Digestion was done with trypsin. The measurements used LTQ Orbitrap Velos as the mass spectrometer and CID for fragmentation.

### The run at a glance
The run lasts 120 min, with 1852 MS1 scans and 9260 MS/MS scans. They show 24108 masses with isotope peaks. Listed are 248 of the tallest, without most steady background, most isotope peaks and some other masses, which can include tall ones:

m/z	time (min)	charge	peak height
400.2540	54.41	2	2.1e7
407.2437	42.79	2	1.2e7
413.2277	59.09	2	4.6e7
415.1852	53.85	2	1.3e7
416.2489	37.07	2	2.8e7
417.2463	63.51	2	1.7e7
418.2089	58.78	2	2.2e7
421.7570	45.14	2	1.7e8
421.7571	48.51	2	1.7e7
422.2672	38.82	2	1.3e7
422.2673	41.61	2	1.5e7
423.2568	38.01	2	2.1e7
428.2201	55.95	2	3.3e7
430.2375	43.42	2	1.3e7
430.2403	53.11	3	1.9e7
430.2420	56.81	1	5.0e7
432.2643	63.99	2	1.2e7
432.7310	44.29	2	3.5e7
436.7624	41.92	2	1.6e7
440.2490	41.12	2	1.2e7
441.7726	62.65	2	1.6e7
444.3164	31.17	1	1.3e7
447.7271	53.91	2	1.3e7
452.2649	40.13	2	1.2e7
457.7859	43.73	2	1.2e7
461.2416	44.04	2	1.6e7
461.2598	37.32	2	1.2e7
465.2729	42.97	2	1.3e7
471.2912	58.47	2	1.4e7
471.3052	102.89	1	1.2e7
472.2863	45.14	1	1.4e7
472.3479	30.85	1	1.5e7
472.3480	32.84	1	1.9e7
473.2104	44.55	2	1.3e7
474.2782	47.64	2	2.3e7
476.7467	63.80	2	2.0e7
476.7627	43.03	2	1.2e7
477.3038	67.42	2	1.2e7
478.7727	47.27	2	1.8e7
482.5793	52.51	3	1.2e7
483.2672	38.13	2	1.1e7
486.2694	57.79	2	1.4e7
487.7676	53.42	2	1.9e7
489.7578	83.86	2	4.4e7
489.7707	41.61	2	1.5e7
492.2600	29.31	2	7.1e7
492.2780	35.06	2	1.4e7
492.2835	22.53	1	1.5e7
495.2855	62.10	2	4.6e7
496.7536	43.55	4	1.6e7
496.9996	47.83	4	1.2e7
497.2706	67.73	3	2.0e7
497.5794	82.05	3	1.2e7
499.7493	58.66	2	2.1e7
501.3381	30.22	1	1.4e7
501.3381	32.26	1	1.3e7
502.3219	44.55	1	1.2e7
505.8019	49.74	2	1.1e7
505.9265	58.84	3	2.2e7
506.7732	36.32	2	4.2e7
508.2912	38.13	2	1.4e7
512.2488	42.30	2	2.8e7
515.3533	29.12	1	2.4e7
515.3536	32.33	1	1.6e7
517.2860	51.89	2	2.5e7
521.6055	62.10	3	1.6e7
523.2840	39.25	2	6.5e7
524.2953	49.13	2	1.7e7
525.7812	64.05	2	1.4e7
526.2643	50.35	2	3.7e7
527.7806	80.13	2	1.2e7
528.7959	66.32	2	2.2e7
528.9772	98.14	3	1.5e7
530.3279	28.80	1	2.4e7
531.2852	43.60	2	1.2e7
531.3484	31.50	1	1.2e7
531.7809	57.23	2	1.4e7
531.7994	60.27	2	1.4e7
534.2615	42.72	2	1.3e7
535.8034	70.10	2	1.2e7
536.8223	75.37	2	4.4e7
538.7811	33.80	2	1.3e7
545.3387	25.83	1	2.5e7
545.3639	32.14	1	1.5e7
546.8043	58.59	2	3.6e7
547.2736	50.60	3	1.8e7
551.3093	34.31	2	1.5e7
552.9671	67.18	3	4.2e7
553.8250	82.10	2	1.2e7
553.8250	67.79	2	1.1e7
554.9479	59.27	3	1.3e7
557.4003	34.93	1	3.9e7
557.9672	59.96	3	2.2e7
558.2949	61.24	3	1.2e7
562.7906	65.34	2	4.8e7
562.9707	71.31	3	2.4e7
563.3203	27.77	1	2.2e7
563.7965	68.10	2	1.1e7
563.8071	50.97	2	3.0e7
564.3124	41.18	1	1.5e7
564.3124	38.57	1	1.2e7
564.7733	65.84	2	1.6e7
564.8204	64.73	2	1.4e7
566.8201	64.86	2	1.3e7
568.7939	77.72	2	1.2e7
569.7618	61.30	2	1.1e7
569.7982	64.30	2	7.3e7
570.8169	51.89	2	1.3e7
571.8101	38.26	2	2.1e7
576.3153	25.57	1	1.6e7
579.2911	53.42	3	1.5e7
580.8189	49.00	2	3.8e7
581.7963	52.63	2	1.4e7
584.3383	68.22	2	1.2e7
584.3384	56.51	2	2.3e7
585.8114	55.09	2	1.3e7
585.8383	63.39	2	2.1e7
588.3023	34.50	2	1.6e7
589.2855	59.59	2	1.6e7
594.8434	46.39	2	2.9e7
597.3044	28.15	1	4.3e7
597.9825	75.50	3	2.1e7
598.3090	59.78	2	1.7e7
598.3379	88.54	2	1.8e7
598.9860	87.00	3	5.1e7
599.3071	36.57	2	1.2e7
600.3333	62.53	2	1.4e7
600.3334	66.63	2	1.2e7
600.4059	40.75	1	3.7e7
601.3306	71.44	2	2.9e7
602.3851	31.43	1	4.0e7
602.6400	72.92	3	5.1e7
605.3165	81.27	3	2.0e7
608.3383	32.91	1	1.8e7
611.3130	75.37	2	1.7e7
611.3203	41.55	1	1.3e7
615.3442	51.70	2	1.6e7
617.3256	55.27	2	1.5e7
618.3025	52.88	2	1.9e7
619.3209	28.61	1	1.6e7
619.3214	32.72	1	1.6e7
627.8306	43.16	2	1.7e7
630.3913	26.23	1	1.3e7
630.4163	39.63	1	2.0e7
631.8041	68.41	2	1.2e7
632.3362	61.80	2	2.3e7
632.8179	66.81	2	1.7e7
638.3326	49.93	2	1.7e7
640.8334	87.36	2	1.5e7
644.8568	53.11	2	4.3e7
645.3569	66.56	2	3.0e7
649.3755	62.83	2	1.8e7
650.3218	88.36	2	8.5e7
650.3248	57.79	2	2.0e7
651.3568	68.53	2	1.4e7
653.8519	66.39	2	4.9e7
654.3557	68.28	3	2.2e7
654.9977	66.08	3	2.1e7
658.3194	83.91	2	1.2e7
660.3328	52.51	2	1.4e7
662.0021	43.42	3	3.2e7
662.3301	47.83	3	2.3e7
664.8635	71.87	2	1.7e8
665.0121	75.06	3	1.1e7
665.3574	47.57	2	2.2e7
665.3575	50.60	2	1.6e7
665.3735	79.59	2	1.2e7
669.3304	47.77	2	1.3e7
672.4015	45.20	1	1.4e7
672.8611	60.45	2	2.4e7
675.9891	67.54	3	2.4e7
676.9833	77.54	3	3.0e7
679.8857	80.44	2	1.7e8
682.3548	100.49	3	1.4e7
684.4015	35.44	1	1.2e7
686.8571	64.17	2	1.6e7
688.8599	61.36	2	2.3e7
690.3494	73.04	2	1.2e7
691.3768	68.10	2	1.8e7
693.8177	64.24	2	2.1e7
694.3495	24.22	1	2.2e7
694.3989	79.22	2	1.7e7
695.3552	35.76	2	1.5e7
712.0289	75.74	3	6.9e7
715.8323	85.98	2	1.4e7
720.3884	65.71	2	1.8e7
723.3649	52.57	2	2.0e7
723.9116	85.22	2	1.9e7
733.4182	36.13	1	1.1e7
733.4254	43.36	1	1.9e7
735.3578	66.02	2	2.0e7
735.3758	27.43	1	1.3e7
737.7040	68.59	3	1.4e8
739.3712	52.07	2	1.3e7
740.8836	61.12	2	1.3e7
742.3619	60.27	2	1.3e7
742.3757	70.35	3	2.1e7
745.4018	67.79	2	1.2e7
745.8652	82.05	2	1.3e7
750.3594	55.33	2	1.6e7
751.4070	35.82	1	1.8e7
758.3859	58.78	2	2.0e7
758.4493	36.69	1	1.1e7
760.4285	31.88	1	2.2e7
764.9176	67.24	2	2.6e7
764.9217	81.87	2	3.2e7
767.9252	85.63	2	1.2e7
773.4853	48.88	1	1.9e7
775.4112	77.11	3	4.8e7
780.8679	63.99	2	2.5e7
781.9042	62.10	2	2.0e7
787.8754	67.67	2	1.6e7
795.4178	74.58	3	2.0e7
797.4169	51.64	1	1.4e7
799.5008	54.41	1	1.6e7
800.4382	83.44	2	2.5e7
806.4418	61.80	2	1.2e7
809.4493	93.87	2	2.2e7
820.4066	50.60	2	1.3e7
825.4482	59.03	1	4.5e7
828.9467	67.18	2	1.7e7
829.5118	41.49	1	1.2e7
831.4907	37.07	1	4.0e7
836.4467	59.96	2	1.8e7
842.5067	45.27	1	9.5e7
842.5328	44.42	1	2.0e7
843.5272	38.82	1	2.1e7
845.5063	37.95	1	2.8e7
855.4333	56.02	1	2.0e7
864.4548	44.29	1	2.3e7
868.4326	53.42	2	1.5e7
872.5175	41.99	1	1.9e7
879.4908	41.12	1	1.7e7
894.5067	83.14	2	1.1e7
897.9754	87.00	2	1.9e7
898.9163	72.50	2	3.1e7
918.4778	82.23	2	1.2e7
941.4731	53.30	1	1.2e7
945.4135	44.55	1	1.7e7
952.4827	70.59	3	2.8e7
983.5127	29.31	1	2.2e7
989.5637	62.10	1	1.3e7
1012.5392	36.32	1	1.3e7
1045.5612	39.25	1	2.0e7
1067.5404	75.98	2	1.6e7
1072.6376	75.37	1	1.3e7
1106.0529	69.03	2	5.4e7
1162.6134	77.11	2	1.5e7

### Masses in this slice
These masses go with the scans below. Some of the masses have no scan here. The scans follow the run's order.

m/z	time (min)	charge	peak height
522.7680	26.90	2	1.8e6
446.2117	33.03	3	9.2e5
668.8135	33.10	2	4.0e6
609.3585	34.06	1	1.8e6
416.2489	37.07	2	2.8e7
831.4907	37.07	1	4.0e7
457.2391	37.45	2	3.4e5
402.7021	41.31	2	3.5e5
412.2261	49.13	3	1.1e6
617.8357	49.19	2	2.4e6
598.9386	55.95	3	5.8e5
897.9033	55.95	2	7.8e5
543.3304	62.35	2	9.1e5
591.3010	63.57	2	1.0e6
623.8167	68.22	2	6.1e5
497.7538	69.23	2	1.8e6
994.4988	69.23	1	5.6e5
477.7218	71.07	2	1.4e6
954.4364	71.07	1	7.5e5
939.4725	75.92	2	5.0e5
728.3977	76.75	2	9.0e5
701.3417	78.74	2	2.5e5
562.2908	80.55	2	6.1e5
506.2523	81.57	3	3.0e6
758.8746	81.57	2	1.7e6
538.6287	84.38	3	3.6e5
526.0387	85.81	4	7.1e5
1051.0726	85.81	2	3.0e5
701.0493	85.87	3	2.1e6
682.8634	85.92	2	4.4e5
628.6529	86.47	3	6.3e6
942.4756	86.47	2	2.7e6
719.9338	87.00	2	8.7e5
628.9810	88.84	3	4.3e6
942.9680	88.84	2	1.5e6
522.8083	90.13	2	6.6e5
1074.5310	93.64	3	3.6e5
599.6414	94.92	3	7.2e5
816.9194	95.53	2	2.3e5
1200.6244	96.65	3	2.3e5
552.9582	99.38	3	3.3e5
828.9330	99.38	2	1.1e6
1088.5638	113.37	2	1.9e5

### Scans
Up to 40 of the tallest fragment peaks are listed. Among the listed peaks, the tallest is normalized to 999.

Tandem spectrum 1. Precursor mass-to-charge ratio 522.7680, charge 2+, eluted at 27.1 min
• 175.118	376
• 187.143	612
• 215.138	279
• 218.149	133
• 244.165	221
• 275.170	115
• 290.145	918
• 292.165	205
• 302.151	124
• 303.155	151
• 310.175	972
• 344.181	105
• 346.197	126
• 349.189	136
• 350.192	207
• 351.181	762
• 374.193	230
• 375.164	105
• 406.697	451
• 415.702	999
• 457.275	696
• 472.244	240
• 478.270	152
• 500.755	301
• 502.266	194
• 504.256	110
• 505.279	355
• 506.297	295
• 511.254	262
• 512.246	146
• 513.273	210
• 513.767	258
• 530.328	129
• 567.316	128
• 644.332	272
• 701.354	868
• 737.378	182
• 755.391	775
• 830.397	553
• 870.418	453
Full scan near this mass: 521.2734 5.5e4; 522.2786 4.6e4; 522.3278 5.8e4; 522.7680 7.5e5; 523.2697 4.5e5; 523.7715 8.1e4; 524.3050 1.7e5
Fragment annotation: none made
Ranking: unidentified

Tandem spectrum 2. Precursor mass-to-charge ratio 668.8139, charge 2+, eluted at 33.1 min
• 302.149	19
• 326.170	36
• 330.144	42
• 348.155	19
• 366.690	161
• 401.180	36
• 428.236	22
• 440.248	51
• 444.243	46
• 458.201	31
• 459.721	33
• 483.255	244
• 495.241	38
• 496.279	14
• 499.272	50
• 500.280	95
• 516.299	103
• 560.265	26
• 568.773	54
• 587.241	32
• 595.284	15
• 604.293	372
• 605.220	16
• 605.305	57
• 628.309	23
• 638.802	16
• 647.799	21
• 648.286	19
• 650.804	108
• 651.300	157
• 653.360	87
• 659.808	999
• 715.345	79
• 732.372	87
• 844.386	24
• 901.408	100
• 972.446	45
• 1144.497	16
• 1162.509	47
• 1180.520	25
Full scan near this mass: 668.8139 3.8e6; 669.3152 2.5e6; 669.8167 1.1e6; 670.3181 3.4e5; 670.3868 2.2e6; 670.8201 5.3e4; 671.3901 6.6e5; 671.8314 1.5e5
Fragment annotation: y4 at 516.299; y6 at 732.372; y6(2+) at 366.690; y8(2+) at 459.721; y9(2+) at 495.241; y10(2+) at 568.773; y11(2+) at 604.293; b3 at 348.155; b11 at 1162.509; y3-NH3 at 428.236; y4-NH3 at 499.272; y5-NH3 at 628.309; y6-NH3 at 715.345; y7-NH3 at 844.386; y8-NH3 at 901.408; y9-NH3 at 972.446; y10-NH3(2+) at 560.265; y11-H2O(2+) at 595.284; b3-H2O at 330.144; b4-H2O at 401.180; b5-H2O at 458.201; b6-H2O at 587.241; b11-H2O at 1144.497; precursor-H2O(2+) at 659.808
Ranking:
* EAFAGESQ[Deamidated]ANRR, probability 99%

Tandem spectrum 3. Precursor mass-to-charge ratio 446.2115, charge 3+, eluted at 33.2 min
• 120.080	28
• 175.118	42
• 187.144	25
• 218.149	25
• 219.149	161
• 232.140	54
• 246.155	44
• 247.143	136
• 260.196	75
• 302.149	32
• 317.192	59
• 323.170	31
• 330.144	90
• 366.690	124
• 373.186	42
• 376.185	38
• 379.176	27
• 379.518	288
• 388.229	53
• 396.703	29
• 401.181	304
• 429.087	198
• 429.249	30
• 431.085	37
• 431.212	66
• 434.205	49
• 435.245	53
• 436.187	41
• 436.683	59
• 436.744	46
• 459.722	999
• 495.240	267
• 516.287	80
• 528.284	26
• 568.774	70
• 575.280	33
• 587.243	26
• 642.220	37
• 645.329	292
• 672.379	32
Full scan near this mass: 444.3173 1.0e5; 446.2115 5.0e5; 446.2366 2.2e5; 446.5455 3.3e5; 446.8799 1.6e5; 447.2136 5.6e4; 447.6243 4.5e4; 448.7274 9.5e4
The same neutral mass as scan 2, in a different charge state and at about the same time. Recurring here: scan 2's y6(2+), y8(2+), y9(2+) and y10(2+).
Fragment annotation: y1 at 175.118; y6(2+) at 366.690; y7(2+) at 431.212; y8(2+) at 459.722; y9(2+) at 495.240; y10(2+) at 568.774; y10(3+) at 379.518; b3-H2O at 330.144; b4-H2O at 401.181; b6-H2O at 587.243; immonium F at 120.080
Ranking:
* EAFAGESQ[Deamidated]ANRR, probability 65%
* EAFAGESQAN[Deamidated]RR, probability 30%
These differ only in where the modification sits.

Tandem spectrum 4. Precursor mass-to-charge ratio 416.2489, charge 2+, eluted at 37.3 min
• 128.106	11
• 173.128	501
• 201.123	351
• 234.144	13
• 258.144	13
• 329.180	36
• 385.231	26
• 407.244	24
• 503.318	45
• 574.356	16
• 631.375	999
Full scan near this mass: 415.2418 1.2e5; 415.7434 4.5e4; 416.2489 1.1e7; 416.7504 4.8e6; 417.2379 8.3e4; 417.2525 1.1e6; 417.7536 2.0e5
Fragment annotation: y2 at 234.144; y5 at 503.318; y6 at 574.356; y7 at 631.375; b2 at 201.123; b3 at 258.144; b4 at 329.180; a2 at 173.128; precursor-H2O(2+) at 407.244
Ranking:
* TVGAGVISK, probability 99%

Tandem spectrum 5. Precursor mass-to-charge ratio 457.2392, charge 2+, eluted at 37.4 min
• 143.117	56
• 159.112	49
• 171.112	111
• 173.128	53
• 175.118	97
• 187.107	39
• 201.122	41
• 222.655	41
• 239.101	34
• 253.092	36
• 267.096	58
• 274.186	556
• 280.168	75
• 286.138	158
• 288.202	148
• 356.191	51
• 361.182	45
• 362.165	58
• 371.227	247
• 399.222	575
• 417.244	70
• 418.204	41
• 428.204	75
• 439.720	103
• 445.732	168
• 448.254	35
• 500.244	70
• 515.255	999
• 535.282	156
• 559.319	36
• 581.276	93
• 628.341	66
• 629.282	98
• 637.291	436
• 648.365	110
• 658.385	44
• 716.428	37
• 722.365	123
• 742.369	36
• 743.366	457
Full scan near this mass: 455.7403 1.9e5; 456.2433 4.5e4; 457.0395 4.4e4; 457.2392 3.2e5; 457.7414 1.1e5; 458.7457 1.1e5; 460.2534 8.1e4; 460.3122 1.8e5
Fragment annotation: y1 at 175.118; y3 at 361.182; y4 at 418.204; y5 at 515.255; y6 at 628.341; y7 at 743.366; b2 at 171.112; b3 at 286.138; b4 at 399.222; b6-H2O at 535.282; a2 at 143.117; a4 at 371.227
Ranking:
* VADLPGGER, probability 99%

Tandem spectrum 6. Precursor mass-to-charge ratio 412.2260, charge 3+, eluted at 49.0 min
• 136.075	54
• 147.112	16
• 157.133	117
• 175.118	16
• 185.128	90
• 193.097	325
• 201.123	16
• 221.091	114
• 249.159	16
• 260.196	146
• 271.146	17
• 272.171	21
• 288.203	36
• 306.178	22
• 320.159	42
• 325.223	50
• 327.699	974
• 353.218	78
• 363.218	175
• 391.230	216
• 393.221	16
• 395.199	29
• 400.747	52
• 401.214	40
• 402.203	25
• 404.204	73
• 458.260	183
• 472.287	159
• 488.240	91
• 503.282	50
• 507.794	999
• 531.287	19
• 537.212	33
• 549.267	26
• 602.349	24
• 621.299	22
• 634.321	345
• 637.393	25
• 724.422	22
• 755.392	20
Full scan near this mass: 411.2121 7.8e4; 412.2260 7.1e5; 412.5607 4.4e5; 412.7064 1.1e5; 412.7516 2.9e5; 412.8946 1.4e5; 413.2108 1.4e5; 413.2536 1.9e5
Fragment annotation: y1 at 147.112; y2 at 260.196; y7(2+) at 400.747; y8(2+) at 458.260; y9(2+) at 507.794; y10(3+) at 393.221; b2 at 221.091; b3 at 320.159; b9(2+) at 488.240; a2 at 193.097; immonium Y at 136.075
Ranking:
* GYVN[Deamidated]IPSKDIK, probability 95%

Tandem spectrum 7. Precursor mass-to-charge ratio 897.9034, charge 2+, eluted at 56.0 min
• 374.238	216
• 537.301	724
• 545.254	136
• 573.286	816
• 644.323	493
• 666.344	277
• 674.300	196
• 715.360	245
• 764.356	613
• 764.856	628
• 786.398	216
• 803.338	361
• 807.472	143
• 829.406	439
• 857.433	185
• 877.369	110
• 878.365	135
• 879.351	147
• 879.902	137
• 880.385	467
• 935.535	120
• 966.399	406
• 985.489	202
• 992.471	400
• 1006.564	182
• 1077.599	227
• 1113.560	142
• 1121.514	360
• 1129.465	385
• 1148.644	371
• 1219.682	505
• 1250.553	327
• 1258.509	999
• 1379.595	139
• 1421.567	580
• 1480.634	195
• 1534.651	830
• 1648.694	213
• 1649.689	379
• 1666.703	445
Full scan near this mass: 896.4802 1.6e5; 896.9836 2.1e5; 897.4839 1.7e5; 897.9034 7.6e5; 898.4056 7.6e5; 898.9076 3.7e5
Fragment annotation: y3 at 374.238; y4 at 537.301; y5 at 666.344; y6 at 829.406; y7 at 992.471; y8 at 1121.514; y9 at 1250.553; y10 at 1379.595; y11 at 1480.634; y13 at 1666.703; b5 at 545.254; b6 at 674.300; b7 at 803.338; b8 at 966.399; b9 at 1129.465; b10 at 1258.509; b11 at 1421.567; b12 at 1534.651; b13 at 1648.694; y13-NH3 at 1649.689
Ranking:
* KGETEEEYYEYLNK, probability 99%

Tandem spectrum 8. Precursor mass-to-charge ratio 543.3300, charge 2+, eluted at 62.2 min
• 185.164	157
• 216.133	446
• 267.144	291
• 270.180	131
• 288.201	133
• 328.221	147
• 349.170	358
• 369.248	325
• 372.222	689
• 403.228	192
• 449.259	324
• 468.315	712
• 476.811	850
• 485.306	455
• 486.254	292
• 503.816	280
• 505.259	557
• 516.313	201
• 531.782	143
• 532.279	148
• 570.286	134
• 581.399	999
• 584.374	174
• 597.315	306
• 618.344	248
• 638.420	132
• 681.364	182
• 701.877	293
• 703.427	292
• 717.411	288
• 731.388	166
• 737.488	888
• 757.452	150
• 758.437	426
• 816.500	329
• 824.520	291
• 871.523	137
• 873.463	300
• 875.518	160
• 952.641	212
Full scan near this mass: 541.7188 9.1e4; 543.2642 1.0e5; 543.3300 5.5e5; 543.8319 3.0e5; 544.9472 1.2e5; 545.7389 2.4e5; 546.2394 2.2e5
Fragment annotation: y3 at 349.170; y5 at 505.259; y6 at 618.344; y7 at 717.411; b3 at 270.180; b4 at 369.248; b5 at 468.315; b6 at 581.399; b7 at 638.420; b8 at 737.488; b9 at 824.520; b10(2+) at 476.811; int SK at 216.133; int GVSK at 372.222
Ranking:
* IGVVVLGVSKD, probability 99%

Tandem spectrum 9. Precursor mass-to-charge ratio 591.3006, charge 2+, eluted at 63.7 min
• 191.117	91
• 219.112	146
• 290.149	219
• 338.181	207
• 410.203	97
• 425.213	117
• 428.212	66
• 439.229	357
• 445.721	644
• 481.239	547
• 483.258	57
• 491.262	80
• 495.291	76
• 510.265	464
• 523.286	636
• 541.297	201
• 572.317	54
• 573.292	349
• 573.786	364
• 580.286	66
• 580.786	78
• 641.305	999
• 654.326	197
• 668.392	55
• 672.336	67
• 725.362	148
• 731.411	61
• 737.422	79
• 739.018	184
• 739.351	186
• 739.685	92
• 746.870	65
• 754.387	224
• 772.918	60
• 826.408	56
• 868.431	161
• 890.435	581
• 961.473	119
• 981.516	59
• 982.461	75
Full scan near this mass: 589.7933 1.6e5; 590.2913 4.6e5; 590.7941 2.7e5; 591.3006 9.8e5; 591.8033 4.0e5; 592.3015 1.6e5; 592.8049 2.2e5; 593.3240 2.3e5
Fragment annotation: y2 at 338.181; y3 at 439.229; y4 at 510.265; y5 at 641.305; y6 at 754.387; y7 at 868.431; y8 at 981.516; y8(2+) at 491.262; b4 at 428.212; b5 at 541.297; b6 at 672.336; b4-H2O at 410.203; b5-H2O at 523.286; b6-H2O at 654.326; b7-H2O at 725.362; b8-H2O at 826.408
Ranking:
* EALNIMATYR, probability 99%

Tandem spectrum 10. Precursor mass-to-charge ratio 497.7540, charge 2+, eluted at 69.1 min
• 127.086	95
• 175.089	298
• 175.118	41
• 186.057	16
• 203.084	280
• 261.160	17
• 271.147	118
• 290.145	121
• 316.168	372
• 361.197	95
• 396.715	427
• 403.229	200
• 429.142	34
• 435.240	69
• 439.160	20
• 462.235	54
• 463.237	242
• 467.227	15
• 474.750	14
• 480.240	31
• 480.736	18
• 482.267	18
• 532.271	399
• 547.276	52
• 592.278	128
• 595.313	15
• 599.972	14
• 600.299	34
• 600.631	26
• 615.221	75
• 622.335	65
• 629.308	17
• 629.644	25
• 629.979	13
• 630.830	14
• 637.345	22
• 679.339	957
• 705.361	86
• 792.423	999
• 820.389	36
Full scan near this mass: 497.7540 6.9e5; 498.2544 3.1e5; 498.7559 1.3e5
Fragment annotation: y1 at 175.118; y2 at 290.145; y3 at 403.229; y4 at 532.271; y5 at 679.339; y6 at 792.423; y6(2+) at 396.715; y7(2+) at 462.235; b2 at 203.084; b3 at 316.168; b4 at 463.237; b5 at 592.278; b6 at 705.361; b7 at 820.389; a2 at 175.089; a4 at 435.240; int LF at 261.160
Ranking:
* AMLFEIDR, probability 99%

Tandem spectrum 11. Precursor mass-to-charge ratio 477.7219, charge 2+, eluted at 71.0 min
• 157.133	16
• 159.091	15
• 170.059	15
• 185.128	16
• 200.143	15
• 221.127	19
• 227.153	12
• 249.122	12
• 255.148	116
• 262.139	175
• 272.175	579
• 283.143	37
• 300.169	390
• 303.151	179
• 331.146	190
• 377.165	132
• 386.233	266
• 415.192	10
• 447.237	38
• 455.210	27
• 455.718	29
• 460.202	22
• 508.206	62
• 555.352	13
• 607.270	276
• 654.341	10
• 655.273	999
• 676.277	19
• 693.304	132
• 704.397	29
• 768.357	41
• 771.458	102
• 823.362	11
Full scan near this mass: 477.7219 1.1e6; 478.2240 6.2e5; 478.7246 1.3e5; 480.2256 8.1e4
Fragment annotation: y2 at 262.139; y3 at 377.165; y4 at 508.206; y5 at 655.273; y6 at 768.357; b2 at 300.169; b3 at 447.237; b5 at 693.304; a2 at 272.175; immonium W at 159.091
Ranking:
* WIFMDDK, probability 99%

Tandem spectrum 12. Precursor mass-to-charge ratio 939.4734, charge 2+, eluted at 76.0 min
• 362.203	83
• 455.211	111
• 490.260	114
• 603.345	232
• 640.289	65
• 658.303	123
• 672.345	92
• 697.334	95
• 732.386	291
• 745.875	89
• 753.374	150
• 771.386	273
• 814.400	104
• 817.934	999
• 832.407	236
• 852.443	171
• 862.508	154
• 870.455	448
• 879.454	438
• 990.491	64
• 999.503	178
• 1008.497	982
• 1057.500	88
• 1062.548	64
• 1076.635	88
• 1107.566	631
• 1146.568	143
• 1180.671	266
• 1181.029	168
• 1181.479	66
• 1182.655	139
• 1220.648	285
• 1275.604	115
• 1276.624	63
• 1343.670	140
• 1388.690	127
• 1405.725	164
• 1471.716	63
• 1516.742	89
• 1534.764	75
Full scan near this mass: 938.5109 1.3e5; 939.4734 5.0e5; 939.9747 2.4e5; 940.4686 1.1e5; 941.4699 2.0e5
Fragment annotation: y4 at 362.203; y5 at 490.260; y6 at 603.345; y7 at 732.386; y8 at 879.454; y9 at 1008.497; y10 at 1107.566; y11 at 1220.648; y13 at 1405.725; y14 at 1534.764; y15(2+) at 832.407; b6 at 658.303; b7 at 771.386; b8 at 870.455; b9 at 999.503; b10 at 1146.568; b11 at 1275.604; b12 at 1388.690; b13 at 1516.742; y9-H2O at 990.491; b4-H2O at 455.211; b6-H2O at 640.289; b7-H2O at 753.374; b8-H2O at 852.443
Ranking:
* TLEEGQLVEFEIQSGAK, probability 99%

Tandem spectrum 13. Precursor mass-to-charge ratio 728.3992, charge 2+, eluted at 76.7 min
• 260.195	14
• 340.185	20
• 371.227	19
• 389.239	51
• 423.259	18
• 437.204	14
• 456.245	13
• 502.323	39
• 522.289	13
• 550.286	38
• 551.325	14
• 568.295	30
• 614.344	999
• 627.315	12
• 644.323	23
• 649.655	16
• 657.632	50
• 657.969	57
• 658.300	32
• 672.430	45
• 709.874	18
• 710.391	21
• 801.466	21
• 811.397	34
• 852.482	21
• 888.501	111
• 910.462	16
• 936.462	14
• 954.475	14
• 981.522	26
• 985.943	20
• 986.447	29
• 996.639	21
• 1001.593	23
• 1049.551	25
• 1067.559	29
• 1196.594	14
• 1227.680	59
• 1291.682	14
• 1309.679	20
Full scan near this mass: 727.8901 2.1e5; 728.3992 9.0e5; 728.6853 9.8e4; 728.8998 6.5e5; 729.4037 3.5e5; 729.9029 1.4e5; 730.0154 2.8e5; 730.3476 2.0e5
Fragment annotation: y2 at 260.195; y3 at 389.239; y4 at 502.323; y6 at 672.430; y7 at 801.466; y8 at 888.501; y9 at 1001.593; y11 at 1227.680; y11(2+) at 614.344; b5 at 568.295; b9 at 954.475; b10 at 1067.559; b11 at 1196.594; b12 at 1309.679; y3-H2O at 371.227; b4-H2O at 437.204; b5-H2O at 550.286; b9-H2O at 936.462; b10-H2O at 1049.551; b12-H2O at 1291.682; int PEI at 340.185
Ranking:
* EVPEISEGLIEIK, probability 99%

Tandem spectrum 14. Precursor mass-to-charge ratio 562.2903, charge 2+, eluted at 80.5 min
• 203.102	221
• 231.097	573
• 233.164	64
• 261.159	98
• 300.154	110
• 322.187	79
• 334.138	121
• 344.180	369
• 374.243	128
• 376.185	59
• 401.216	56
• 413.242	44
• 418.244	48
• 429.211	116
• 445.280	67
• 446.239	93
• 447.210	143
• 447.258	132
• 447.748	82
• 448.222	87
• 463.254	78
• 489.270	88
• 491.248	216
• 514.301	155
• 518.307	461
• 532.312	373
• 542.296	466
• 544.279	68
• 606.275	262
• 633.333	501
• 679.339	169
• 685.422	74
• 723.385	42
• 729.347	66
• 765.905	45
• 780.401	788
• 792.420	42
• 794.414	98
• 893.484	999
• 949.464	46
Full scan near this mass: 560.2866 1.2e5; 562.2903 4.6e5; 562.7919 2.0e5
Fragment annotation: y4 at 518.307; y5 at 633.333; y6 at 780.401; y7 at 893.484; b2 at 231.097; b3 at 344.180; b4 at 491.248; b5 at 606.275; b8 at 949.464; a2 at 203.102; a4 at 463.254; int LF-CO at 233.164; int LF at 261.159; int LFD at 376.185
Ranking:
* TELFDPFVR, probability 99%

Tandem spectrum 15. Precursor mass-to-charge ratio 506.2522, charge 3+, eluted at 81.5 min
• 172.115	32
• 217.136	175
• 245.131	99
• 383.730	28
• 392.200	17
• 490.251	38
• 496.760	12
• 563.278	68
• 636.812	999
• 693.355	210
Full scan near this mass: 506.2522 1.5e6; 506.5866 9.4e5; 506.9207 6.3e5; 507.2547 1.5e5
Fragment annotation: y6(2+) at 383.730; y9(2+) at 563.278; y10(2+) at 636.812; y11(2+) at 693.355; b2 at 245.131; b3 at 392.200; y8-H2O(2+) at 496.760; a2 at 217.136
Ranking:
* MLFDEDILEHVR, probability 90%

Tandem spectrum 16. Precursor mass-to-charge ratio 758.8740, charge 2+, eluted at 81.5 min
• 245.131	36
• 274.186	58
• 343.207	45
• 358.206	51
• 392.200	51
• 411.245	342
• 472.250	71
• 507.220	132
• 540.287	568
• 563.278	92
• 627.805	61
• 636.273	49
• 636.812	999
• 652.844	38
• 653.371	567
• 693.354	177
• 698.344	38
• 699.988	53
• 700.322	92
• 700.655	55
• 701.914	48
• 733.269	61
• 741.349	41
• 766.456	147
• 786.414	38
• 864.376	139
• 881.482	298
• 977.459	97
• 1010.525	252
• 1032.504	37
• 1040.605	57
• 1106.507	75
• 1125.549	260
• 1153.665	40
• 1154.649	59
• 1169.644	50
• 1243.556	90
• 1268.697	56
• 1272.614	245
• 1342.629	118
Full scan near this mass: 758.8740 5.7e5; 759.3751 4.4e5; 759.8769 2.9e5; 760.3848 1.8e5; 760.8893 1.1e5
Same neutral mass as scan 15, in a different charge state and at about the same time. The peaks in common include scan 15's b2, b3, y9(2+), y10(2+) and y11(2+).
Fragment annotation: y2 at 274.186; y3 at 411.245; y4 at 540.287; y5 at 653.371; y6 at 766.456; y7 at 881.482; y8 at 1010.525; y9 at 1125.549; y9(2+) at 563.278; y10 at 1272.614; y10(2+) at 636.812; y11(2+) at 693.354; b2 at 245.131; b3 at 392.200; b4 at 507.220; b5 at 636.273; b7 at 864.376; b8 at 977.459; b9 at 1106.507; b10 at 1243.556; b11 at 1342.629; y10-H2O(2+) at 627.805
Ranking:
* MLFDEDILEHVR, probability 99%

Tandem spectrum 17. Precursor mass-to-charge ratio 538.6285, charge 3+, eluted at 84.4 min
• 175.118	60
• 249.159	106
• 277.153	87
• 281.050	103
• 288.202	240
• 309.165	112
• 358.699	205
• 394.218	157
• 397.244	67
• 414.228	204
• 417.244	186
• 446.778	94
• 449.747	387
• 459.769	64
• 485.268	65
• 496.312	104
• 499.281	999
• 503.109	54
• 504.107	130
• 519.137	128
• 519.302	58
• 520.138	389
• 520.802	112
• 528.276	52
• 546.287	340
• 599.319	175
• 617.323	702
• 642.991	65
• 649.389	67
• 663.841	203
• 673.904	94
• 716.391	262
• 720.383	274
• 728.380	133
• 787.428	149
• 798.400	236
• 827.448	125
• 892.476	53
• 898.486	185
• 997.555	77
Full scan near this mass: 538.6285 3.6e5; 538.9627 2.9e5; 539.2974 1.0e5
Fragment annotation: y1 at 175.118; y2 at 288.202; y3 at 417.244; y4 at 546.287; y5 at 617.323; y5(2+) at 309.165; y6 at 716.391; y6(2+) at 358.699; y7 at 787.428; y7(2+) at 394.218; b6 at 728.380; b7 at 827.448; b7(2+) at 414.228; b8 at 898.486; b8(2+) at 449.747; b9 at 997.555; b9(2+) at 499.281; b11(2+) at 599.319; b12(2+) at 663.841; b13(2+) at 720.383; y4-H2O at 528.276
Ranking:
* KN[Deamidated]LEEIVAVAEEIR, probability 80%

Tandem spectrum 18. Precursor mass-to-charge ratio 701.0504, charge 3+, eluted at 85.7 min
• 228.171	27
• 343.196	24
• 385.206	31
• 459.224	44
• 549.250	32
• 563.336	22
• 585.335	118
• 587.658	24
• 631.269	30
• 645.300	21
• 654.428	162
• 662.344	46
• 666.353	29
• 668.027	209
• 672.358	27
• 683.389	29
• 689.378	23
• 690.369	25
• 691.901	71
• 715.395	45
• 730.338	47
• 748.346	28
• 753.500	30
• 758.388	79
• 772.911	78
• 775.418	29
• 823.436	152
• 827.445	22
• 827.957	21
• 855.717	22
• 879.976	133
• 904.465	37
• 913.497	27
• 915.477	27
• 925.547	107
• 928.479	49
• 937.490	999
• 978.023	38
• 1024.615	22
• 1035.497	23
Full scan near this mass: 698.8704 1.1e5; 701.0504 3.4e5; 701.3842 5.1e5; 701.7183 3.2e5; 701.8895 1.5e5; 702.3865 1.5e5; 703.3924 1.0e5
Fragment annotation: y12(2+) at 715.395; y13(2+) at 772.911; y14(2+) at 823.436; y15(2+) at 879.976; y16(2+) at 937.490; y17(3+) at 668.027; b2 at 228.171; b3 at 343.196; b6 at 672.358; b16(2+) at 913.497; b17(2+) at 978.023; y16-H2O(2+) at 928.479
Ranking:
* VKDLTDEEIASLRELIEK, probability 90%

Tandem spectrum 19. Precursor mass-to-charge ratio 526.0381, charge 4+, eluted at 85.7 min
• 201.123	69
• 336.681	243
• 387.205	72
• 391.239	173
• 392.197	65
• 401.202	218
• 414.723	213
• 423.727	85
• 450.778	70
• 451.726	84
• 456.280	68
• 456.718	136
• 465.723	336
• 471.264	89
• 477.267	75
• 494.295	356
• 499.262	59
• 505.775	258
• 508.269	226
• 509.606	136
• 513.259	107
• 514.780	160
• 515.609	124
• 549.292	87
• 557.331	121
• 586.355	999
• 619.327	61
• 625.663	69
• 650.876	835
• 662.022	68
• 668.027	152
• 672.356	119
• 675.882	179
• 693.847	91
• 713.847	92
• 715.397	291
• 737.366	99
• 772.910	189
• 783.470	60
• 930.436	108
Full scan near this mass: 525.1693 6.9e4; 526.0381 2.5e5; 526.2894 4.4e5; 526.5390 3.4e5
The same neutral mass as scan 18, at another charge and at about the same time. Shared peaks include scan 18's b6, y12(2+), y13(2+) and y17(3+).
Fragment annotation: y7(2+) at 450.778; y8(2+) at 494.295; y10(2+) at 586.355; y10(3+) at 391.239; y11(2+) at 650.876; y12(2+) at 715.397; y12(3+) at 477.267; y13(2+) at 772.910; y13(3+) at 515.609; y14(3+) at 549.292; y17(3+) at 668.027; b4 at 456.280; b5 at 557.331; b6 at 672.356; b6(2+) at 336.681; b7(2+) at 401.202; b8 at 930.436; b8(2+) at 465.723; b7-H2O(2+) at 392.197; b8-H2O(2+) at 456.718; b9-H2O(2+) at 513.259; int SL at 201.123
Ranking:
* VKDLTDEEIASLRELIEK, probability 90%

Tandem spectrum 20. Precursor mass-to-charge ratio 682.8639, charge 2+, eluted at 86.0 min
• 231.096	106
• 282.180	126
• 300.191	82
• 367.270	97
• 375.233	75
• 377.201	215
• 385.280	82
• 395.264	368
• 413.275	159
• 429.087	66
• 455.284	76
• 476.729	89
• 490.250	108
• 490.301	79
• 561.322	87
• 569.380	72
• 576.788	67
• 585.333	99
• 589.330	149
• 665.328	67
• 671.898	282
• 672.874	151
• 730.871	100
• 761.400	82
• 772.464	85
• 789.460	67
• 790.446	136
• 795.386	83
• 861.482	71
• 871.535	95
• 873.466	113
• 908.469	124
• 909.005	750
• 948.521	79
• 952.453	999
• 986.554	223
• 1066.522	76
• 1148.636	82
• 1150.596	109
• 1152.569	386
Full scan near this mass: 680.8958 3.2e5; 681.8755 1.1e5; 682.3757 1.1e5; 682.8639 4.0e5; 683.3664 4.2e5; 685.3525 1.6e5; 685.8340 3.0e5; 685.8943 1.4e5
Fragment annotation: y8 at 952.453; y8(2+) at 476.729; y10 at 1152.569; y10(2+) at 576.788; b3 at 300.191; b4 at 413.275; b3-H2O at 282.180; b4-H2O at 395.264; a4 at 385.280
Ranking:
* LVSLPCTTLFDR, probability 65%

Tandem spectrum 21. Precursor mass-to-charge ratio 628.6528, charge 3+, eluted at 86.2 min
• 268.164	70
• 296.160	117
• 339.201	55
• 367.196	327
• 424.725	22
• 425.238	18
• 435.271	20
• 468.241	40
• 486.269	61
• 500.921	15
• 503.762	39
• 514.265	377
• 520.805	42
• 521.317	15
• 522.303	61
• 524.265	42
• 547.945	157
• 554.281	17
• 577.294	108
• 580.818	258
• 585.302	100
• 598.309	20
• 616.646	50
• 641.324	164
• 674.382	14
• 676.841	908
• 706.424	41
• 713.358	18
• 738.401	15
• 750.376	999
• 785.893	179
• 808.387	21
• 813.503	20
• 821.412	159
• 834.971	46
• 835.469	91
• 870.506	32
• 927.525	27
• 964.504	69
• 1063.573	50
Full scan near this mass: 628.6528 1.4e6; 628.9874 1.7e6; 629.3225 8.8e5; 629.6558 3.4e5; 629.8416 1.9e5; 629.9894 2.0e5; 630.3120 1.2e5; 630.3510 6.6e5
Fragment annotation: y7(2+) at 424.725; y8(2+) at 468.241; y9(2+) at 503.762; y10(2+) at 577.294; y11(2+) at 641.324; y12(2+) at 676.841; y13(2+) at 750.376; y14(2+) at 785.893; y14(3+) at 524.265; y15(2+) at 821.412; y15(3+) at 547.945; b3-H2O at 296.160; b4-H2O at 367.196; b5-H2O at 514.265; b6-H2O at 585.302; b7-H2O at 713.358
Ranking:
* ELAAFAQFASDLDKTTR, probability 99%

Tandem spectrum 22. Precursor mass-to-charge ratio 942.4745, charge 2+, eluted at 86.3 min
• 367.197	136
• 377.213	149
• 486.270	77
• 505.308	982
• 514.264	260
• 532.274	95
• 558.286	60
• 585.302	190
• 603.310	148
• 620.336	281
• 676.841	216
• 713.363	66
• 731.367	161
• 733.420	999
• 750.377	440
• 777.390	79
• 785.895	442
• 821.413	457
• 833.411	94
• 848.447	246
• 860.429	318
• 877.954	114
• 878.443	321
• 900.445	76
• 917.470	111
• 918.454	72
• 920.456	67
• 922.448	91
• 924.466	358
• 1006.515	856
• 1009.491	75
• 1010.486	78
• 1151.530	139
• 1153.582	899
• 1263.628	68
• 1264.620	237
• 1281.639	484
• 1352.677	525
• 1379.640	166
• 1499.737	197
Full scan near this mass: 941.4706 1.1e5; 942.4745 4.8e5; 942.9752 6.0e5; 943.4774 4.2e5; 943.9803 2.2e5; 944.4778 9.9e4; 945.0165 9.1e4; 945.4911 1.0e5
The same neutral mass as scan 21, in a different charge state and at about the same time. Recurring here: scan 21's y12(2+), y13(2+), y14(2+) and y15(2+).
Fragment annotation: y3 at 377.213; y4 at 505.308; y5 at 620.336; y6 at 733.420; y7 at 848.447; y9 at 1006.515; y10 at 1153.582; y11 at 1281.639; y12 at 1352.677; y12(2+) at 676.841; y13 at 1499.737; y13(2+) at 750.377; y14(2+) at 785.895; y15(2+) at 821.413; y16(2+) at 877.954; b5 at 532.274; b6 at 603.310; b7 at 731.367; b8 at 878.443; b11 at 1151.530; b12 at 1264.620; b13 at 1379.640; y8-H2O at 917.470; y8-NH3 at 918.454; y11-H2O at 1263.628; y14-NH3(2+) at 777.390; b4-H2O at 367.197; b5-H2O at 514.264; b6-H2O at 585.302; b7-H2O at 713.363; b8-H2O at 860.429
Ranking:
* ELAAFAQFASDLDKTTR, probability 99%

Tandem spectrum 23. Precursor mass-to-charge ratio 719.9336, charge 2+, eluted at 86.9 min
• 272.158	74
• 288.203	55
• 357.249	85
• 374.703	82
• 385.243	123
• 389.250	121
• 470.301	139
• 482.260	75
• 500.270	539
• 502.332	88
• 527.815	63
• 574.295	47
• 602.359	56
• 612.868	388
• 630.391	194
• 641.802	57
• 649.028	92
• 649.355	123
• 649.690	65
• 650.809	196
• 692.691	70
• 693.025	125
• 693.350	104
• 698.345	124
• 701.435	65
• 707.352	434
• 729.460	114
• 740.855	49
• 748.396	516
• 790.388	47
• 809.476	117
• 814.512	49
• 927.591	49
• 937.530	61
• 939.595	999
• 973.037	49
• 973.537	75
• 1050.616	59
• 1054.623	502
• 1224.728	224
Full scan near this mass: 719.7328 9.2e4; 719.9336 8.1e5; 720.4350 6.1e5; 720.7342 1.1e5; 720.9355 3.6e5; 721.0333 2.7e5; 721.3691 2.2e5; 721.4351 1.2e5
Fragment annotation: y2 at 288.203; y3 at 389.250; y4 at 502.332; y5 at 630.391; y6 at 729.460; y8 at 939.595; y8(2+) at 470.301; y9 at 1054.623; y9(2+) at 527.815; y11 at 1224.728; y11(2+) at 612.868; b3 at 272.158; b4 at 385.243; b5 at 500.270; b8 at 809.476; b9 at 937.530; b10 at 1050.616; b5-H2O at 482.260; a4 at 357.249
Ranking:
* TIGLDPIVQITLR, probability 99%

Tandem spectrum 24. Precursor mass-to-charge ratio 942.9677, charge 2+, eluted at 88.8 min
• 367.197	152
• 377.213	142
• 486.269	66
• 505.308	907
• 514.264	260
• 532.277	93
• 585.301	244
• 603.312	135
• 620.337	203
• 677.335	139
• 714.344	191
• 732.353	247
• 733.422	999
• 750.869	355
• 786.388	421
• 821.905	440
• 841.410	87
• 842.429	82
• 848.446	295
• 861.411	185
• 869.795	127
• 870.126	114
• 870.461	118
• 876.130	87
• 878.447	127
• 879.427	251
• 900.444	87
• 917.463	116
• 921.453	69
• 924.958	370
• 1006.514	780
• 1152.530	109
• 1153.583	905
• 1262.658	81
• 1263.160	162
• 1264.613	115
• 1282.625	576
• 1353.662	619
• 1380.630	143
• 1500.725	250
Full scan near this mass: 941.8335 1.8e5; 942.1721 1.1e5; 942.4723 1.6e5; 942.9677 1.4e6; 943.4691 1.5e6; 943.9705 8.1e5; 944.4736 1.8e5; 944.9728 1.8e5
Against scan 21, the neutral mass is about 0.98 Da heavier. Shifted by that mass, divided by the ion's charge: scan 21's y12(2+) to 677.335, y13(2+) to 750.869, y14(2+) to 786.388, y15(2+) to 821.905.
Fragment annotation: y3 at 377.213; y4 at 505.308; y5 at 620.337; y6 at 733.422; y7 at 848.446; y9 at 1006.514; y10 at 1153.583; y11 at 1282.625; y12 at 1353.662; y12(2+) at 677.335; y13 at 1500.725; y13(2+) at 750.869; y14(2+) at 786.388; y15(2+) at 821.905; y16(2+) at 878.447; b5 at 532.277; b6 at 603.312; b7 at 732.353; b8 at 879.427; b13 at 1380.630; y8-H2O at 917.463; y11-H2O at 1264.613; b4-H2O at 367.197; b5-H2O at 514.264; b6-H2O at 585.301; b7-H2O at 714.344; b8-H2O at 861.411
Ranking:
* ELAAFAQ[Deamidated]FASDLDKTTR, probability 99%

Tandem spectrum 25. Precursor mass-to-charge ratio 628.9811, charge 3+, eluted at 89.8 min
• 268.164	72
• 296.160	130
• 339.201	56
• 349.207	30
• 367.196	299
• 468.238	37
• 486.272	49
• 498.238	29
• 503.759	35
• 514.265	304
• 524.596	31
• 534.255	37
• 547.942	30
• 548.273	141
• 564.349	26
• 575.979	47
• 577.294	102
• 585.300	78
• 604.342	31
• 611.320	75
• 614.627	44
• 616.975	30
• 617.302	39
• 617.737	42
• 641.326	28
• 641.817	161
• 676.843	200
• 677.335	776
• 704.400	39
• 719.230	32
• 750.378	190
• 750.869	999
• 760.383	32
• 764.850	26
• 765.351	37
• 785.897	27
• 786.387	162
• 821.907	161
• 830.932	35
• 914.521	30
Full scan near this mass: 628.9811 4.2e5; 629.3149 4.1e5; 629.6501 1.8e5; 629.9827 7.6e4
Same neutral mass as scan 24, in a different charge state. The peaks in common include scan 24's y12(2+), y13(2+), y14(2+) and y15(2+).
Fragment annotation: y8(2+) at 468.238; y9(2+) at 503.759; y10(2+) at 577.294; y11(2+) at 641.817; y12(2+) at 677.335; y13(2+) at 750.869; y14(2+) at 786.387; y14(3+) at 524.596; y15(2+) at 821.907; y15(3+) at 548.273; b3-H2O at 296.160; b4-H2O at 367.196; b5-H2O at 514.265; b6-H2O at 585.300
Ranking:
* ELAAFAQ[Deamidated]FASDLDKTTR, probability 99%

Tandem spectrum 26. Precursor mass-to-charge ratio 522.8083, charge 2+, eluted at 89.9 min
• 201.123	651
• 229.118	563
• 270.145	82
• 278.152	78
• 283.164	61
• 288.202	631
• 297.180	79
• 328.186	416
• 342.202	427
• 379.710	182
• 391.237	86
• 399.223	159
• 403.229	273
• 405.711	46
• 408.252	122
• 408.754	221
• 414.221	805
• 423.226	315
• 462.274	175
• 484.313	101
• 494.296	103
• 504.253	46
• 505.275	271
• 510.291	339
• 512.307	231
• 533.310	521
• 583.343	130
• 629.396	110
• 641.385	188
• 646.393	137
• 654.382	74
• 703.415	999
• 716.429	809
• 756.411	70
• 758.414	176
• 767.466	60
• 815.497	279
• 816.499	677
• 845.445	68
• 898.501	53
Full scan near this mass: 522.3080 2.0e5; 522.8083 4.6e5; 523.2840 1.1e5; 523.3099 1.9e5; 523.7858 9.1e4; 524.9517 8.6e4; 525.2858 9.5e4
Fragment annotation: y2 at 278.152; y3 at 391.237; y4 at 462.274; y5 at 533.310; y6 at 646.393; y7 at 703.415; y8 at 816.499; y8(2+) at 408.754; b2 at 229.118; b3 at 342.202; b4 at 399.223; b5 at 512.307; b6 at 583.343; b7 at 654.382; b8 at 767.466; b9 at 898.501; b5-H2O at 494.296; a2 at 201.123; a5 at 484.313
Ranking:
* DLLGIAAIMK, probability 99%

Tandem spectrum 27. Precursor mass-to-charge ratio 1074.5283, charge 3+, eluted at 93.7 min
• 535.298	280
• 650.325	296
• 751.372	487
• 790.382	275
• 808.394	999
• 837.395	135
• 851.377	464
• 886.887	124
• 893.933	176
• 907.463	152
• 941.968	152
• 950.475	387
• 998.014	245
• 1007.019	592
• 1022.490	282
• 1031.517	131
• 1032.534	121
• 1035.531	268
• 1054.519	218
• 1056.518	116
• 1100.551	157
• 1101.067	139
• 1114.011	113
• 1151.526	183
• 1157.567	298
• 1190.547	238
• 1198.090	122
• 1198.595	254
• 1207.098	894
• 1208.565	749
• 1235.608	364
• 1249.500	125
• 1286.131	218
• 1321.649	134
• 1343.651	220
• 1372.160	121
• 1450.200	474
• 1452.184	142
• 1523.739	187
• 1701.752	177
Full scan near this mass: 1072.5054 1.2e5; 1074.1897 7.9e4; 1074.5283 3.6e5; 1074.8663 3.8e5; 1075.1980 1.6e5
Fragment annotation: y5 at 535.298; y6 at 650.325; y7 at 751.372; y8 at 808.394; y9 at 907.463; y10 at 1022.490; y11 at 1151.526; y12 at 1208.565; y13 at 1321.649; b16(2+) at 837.395; b17(2+) at 893.933; b18(2+) at 950.475; b19(2+) at 1007.019; b20(2+) at 1035.531; b22(2+) at 1157.567; b23(2+) at 1207.098; b24(2+) at 1235.608; b25(2+) at 1286.131; b26(2+) at 1343.651; b27(2+) at 1372.160; b29(2+) at 1450.200; b30(2+) at 1523.739; y8-H2O at 790.382; y12-H2O at 1190.547; b18-NH3(2+) at 941.968; b19-H2O(2+) at 998.014; b23-H2O(2+) at 1198.090; b23-NH3(2+) at 1198.595
Ranking:
* ALNSGLNNAMEKDDSIILLGEDVGTDGGVFR at M+1, probability 90%

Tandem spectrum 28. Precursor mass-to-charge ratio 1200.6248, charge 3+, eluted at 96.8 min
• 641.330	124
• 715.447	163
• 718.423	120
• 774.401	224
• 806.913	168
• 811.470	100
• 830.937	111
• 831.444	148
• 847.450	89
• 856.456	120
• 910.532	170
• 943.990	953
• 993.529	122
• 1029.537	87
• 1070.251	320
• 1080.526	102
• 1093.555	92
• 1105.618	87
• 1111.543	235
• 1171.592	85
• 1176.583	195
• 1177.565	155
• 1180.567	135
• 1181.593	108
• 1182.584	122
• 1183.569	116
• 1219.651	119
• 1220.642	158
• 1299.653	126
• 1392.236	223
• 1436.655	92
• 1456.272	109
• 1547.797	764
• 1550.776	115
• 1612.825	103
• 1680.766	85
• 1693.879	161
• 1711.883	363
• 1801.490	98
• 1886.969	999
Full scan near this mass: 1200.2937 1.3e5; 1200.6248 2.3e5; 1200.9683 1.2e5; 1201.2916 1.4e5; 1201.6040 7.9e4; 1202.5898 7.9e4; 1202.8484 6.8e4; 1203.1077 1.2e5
Fragment annotation: y9 at 1080.526; y13 at 1547.797; y13(2+) at 774.401; y14(2+) at 830.937; y16 at 1886.969; y16(2+) at 943.990; y17(2+) at 993.529; y19(2+) at 1093.555; y25(2+) at 1392.236; y26(2+) at 1456.272; y29(3+) at 1070.251; b12 at 1299.653; b15 at 1612.825; b15(2+) at 806.913; b16 at 1711.883; b16(2+) at 856.456; b11-H2O at 1182.584; b11-NH3 at 1183.569; b12-H2O(2+) at 641.330; b16-H2O at 1693.879; b16-H2O(2+) at 847.450; y14(2+) isotope at 831.444
Ranking:
* EMEPSLKGSQLVIEAVPEIPELKEEVFNSVEK at M+2, probability 90%

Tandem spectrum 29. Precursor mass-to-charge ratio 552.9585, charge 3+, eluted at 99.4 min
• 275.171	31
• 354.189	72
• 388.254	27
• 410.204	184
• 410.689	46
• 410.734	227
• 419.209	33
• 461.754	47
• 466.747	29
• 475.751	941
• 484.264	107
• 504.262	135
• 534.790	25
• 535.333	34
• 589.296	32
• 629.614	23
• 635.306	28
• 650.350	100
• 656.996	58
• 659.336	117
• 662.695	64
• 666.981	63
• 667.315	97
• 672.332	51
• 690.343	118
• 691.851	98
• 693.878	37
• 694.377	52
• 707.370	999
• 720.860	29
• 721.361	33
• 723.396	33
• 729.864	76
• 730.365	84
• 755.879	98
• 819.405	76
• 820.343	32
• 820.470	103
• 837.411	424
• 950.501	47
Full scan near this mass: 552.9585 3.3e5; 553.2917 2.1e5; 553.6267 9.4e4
Fragment annotation: y2 at 275.171; y3 at 388.254; y5 at 650.350; y6 at 707.370; y6(2+) at 354.189; y7(2+) at 410.734; y8(2+) at 484.264; y9(2+) at 534.790; y12(2+) at 729.864; b5 at 589.296; b6 at 690.343; b7 at 837.411; b8 at 950.501; y8-NH3(2+) at 475.751; y12-H2O(2+) at 720.860; b6-H2O at 672.332; b7-H2O at 819.405; y12-H2O(2+) isotope at 721.361; y12(2+) isotope at 730.365
Ranking:
* VVNEFTFLGDFIQK, probability 99%

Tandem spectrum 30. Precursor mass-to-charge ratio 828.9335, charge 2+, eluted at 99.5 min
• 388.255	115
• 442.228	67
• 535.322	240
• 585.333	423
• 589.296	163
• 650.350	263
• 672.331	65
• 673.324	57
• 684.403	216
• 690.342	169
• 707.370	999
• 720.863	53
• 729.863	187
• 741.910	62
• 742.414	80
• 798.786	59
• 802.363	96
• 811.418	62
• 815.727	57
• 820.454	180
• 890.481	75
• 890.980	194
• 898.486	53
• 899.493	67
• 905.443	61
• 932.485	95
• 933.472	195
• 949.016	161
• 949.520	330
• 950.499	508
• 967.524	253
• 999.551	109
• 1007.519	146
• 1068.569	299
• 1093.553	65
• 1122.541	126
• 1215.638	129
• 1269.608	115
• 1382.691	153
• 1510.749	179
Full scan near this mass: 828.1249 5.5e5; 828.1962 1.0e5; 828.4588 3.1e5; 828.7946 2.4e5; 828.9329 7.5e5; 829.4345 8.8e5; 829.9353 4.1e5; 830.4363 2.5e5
Same neutral mass as scan 29, in a different charge state and at about the same time. Shared peaks include scan 29's b5, b6, b8, y3, y5, y6 and y12(2+).
Fragment annotation: y3 at 388.255; y4 at 535.322; y5 at 650.350; y6 at 707.370; y7 at 820.454; y8 at 967.524; y9 at 1068.569; y10 at 1215.638; y12(2+) at 729.863; b4 at 442.228; b5 at 589.296; b6 at 690.342; b8 at 950.499; b9 at 1007.519; b10 at 1122.541; b11 at 1269.608; b12 at 1382.691; b13 at 1510.749; y8-H2O at 949.520; y12-H2O(2+) at 720.863; b6-H2O at 672.331; b8-H2O at 932.485; b8-NH3 at 933.472
Ranking:
* VVNEFTFLGDFIQK, probability 99%

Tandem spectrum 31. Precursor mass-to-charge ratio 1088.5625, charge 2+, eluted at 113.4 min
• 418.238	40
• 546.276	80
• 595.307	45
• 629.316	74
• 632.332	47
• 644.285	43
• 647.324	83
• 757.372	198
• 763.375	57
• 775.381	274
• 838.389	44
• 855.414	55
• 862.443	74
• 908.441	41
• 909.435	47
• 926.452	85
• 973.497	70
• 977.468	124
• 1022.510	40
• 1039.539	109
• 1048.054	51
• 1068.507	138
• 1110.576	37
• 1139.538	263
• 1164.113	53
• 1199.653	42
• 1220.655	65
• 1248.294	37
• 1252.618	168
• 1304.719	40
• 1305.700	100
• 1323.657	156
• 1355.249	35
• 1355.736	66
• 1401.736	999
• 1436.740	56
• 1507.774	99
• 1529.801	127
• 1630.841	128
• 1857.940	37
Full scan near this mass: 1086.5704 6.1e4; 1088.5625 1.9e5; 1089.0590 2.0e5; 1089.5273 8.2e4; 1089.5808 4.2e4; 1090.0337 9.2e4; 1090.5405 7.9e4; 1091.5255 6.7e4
Fragment annotation: y4 at 418.238; y6 at 632.332; y7 at 763.375; y8 at 862.443; y9 at 977.468; y13 at 1401.736; y14 at 1529.801; y15 at 1630.841; b5 at 546.276; b6 at 647.324; b7 at 775.381; b11 at 1199.653; b17 at 1857.940; b6-H2O at 629.316; b7-H2O at 757.372; b8-NH3 at 855.414
Ranking:
* MVMALTQPTLLDVMDVVSGR, probability 99%

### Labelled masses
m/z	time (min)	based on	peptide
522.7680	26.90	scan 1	unlabelled
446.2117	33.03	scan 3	EAFAGESQ[Deamidated]ANRR (site uncertain)
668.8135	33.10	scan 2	EAFAGESQ[Deamidated]ANRR
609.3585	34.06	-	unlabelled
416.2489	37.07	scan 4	TVGAGVISK
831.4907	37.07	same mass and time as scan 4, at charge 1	TVGAGVISK
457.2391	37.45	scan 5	VADLPGGER
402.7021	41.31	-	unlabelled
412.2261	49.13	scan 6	GYVN[Deamidated]IPSKDIK
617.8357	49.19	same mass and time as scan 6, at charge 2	GYVN[Deamidated]IPSKDIK
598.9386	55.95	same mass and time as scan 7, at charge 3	KGETEEEYYEYLNK
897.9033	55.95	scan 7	KGETEEEYYEYLNK
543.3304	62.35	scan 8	IGVVVLGVSKD
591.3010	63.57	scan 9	EALNIMATYR
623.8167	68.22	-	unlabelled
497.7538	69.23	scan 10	AMLFEIDR
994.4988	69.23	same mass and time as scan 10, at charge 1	AMLFEIDR
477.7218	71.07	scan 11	WIFMDDK
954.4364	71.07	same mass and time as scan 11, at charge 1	WIFMDDK
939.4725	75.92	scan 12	TLEEGQLVEFEIQSGAK
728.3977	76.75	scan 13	EVPEISEGLIEIK
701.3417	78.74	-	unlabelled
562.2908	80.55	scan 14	TELFDPFVR
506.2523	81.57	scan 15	MLFDEDILEHVR
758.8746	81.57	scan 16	MLFDEDILEHVR
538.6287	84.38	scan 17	KN[Deamidated]LEEIVAVAEEIR (uncertain)
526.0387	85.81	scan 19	VKDLTDEEIASLRELIEK
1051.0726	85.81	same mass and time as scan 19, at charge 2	VKDLTDEEIASLRELIEK
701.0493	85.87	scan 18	VKDLTDEEIASLRELIEK
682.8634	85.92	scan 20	LVSLPCTTLFDR (uncertain)
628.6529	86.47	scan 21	ELAAFAQFASDLDKTTR
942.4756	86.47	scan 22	ELAAFAQFASDLDKTTR
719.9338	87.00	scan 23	TIGLDPIVQITLR
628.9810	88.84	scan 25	ELAAFAQ[Deamidated]FASDLDKTTR
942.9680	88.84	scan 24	ELAAFAQ[Deamidated]FASDLDKTTR
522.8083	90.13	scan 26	DLLGIAAIMK
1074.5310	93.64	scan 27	ALNSGLNNAMEKDDSIILLGEDVGTDGGVFR at M+1
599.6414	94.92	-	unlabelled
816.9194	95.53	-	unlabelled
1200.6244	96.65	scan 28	EMEPSLKGSQLVIEAVPEIPELKEEVFNSVEK at M+2
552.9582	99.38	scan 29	VVNEFTFLGDFIQK
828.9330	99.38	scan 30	VVNEFTFLGDFIQK
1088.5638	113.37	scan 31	MVMALTQPTLLDVMDVVSGR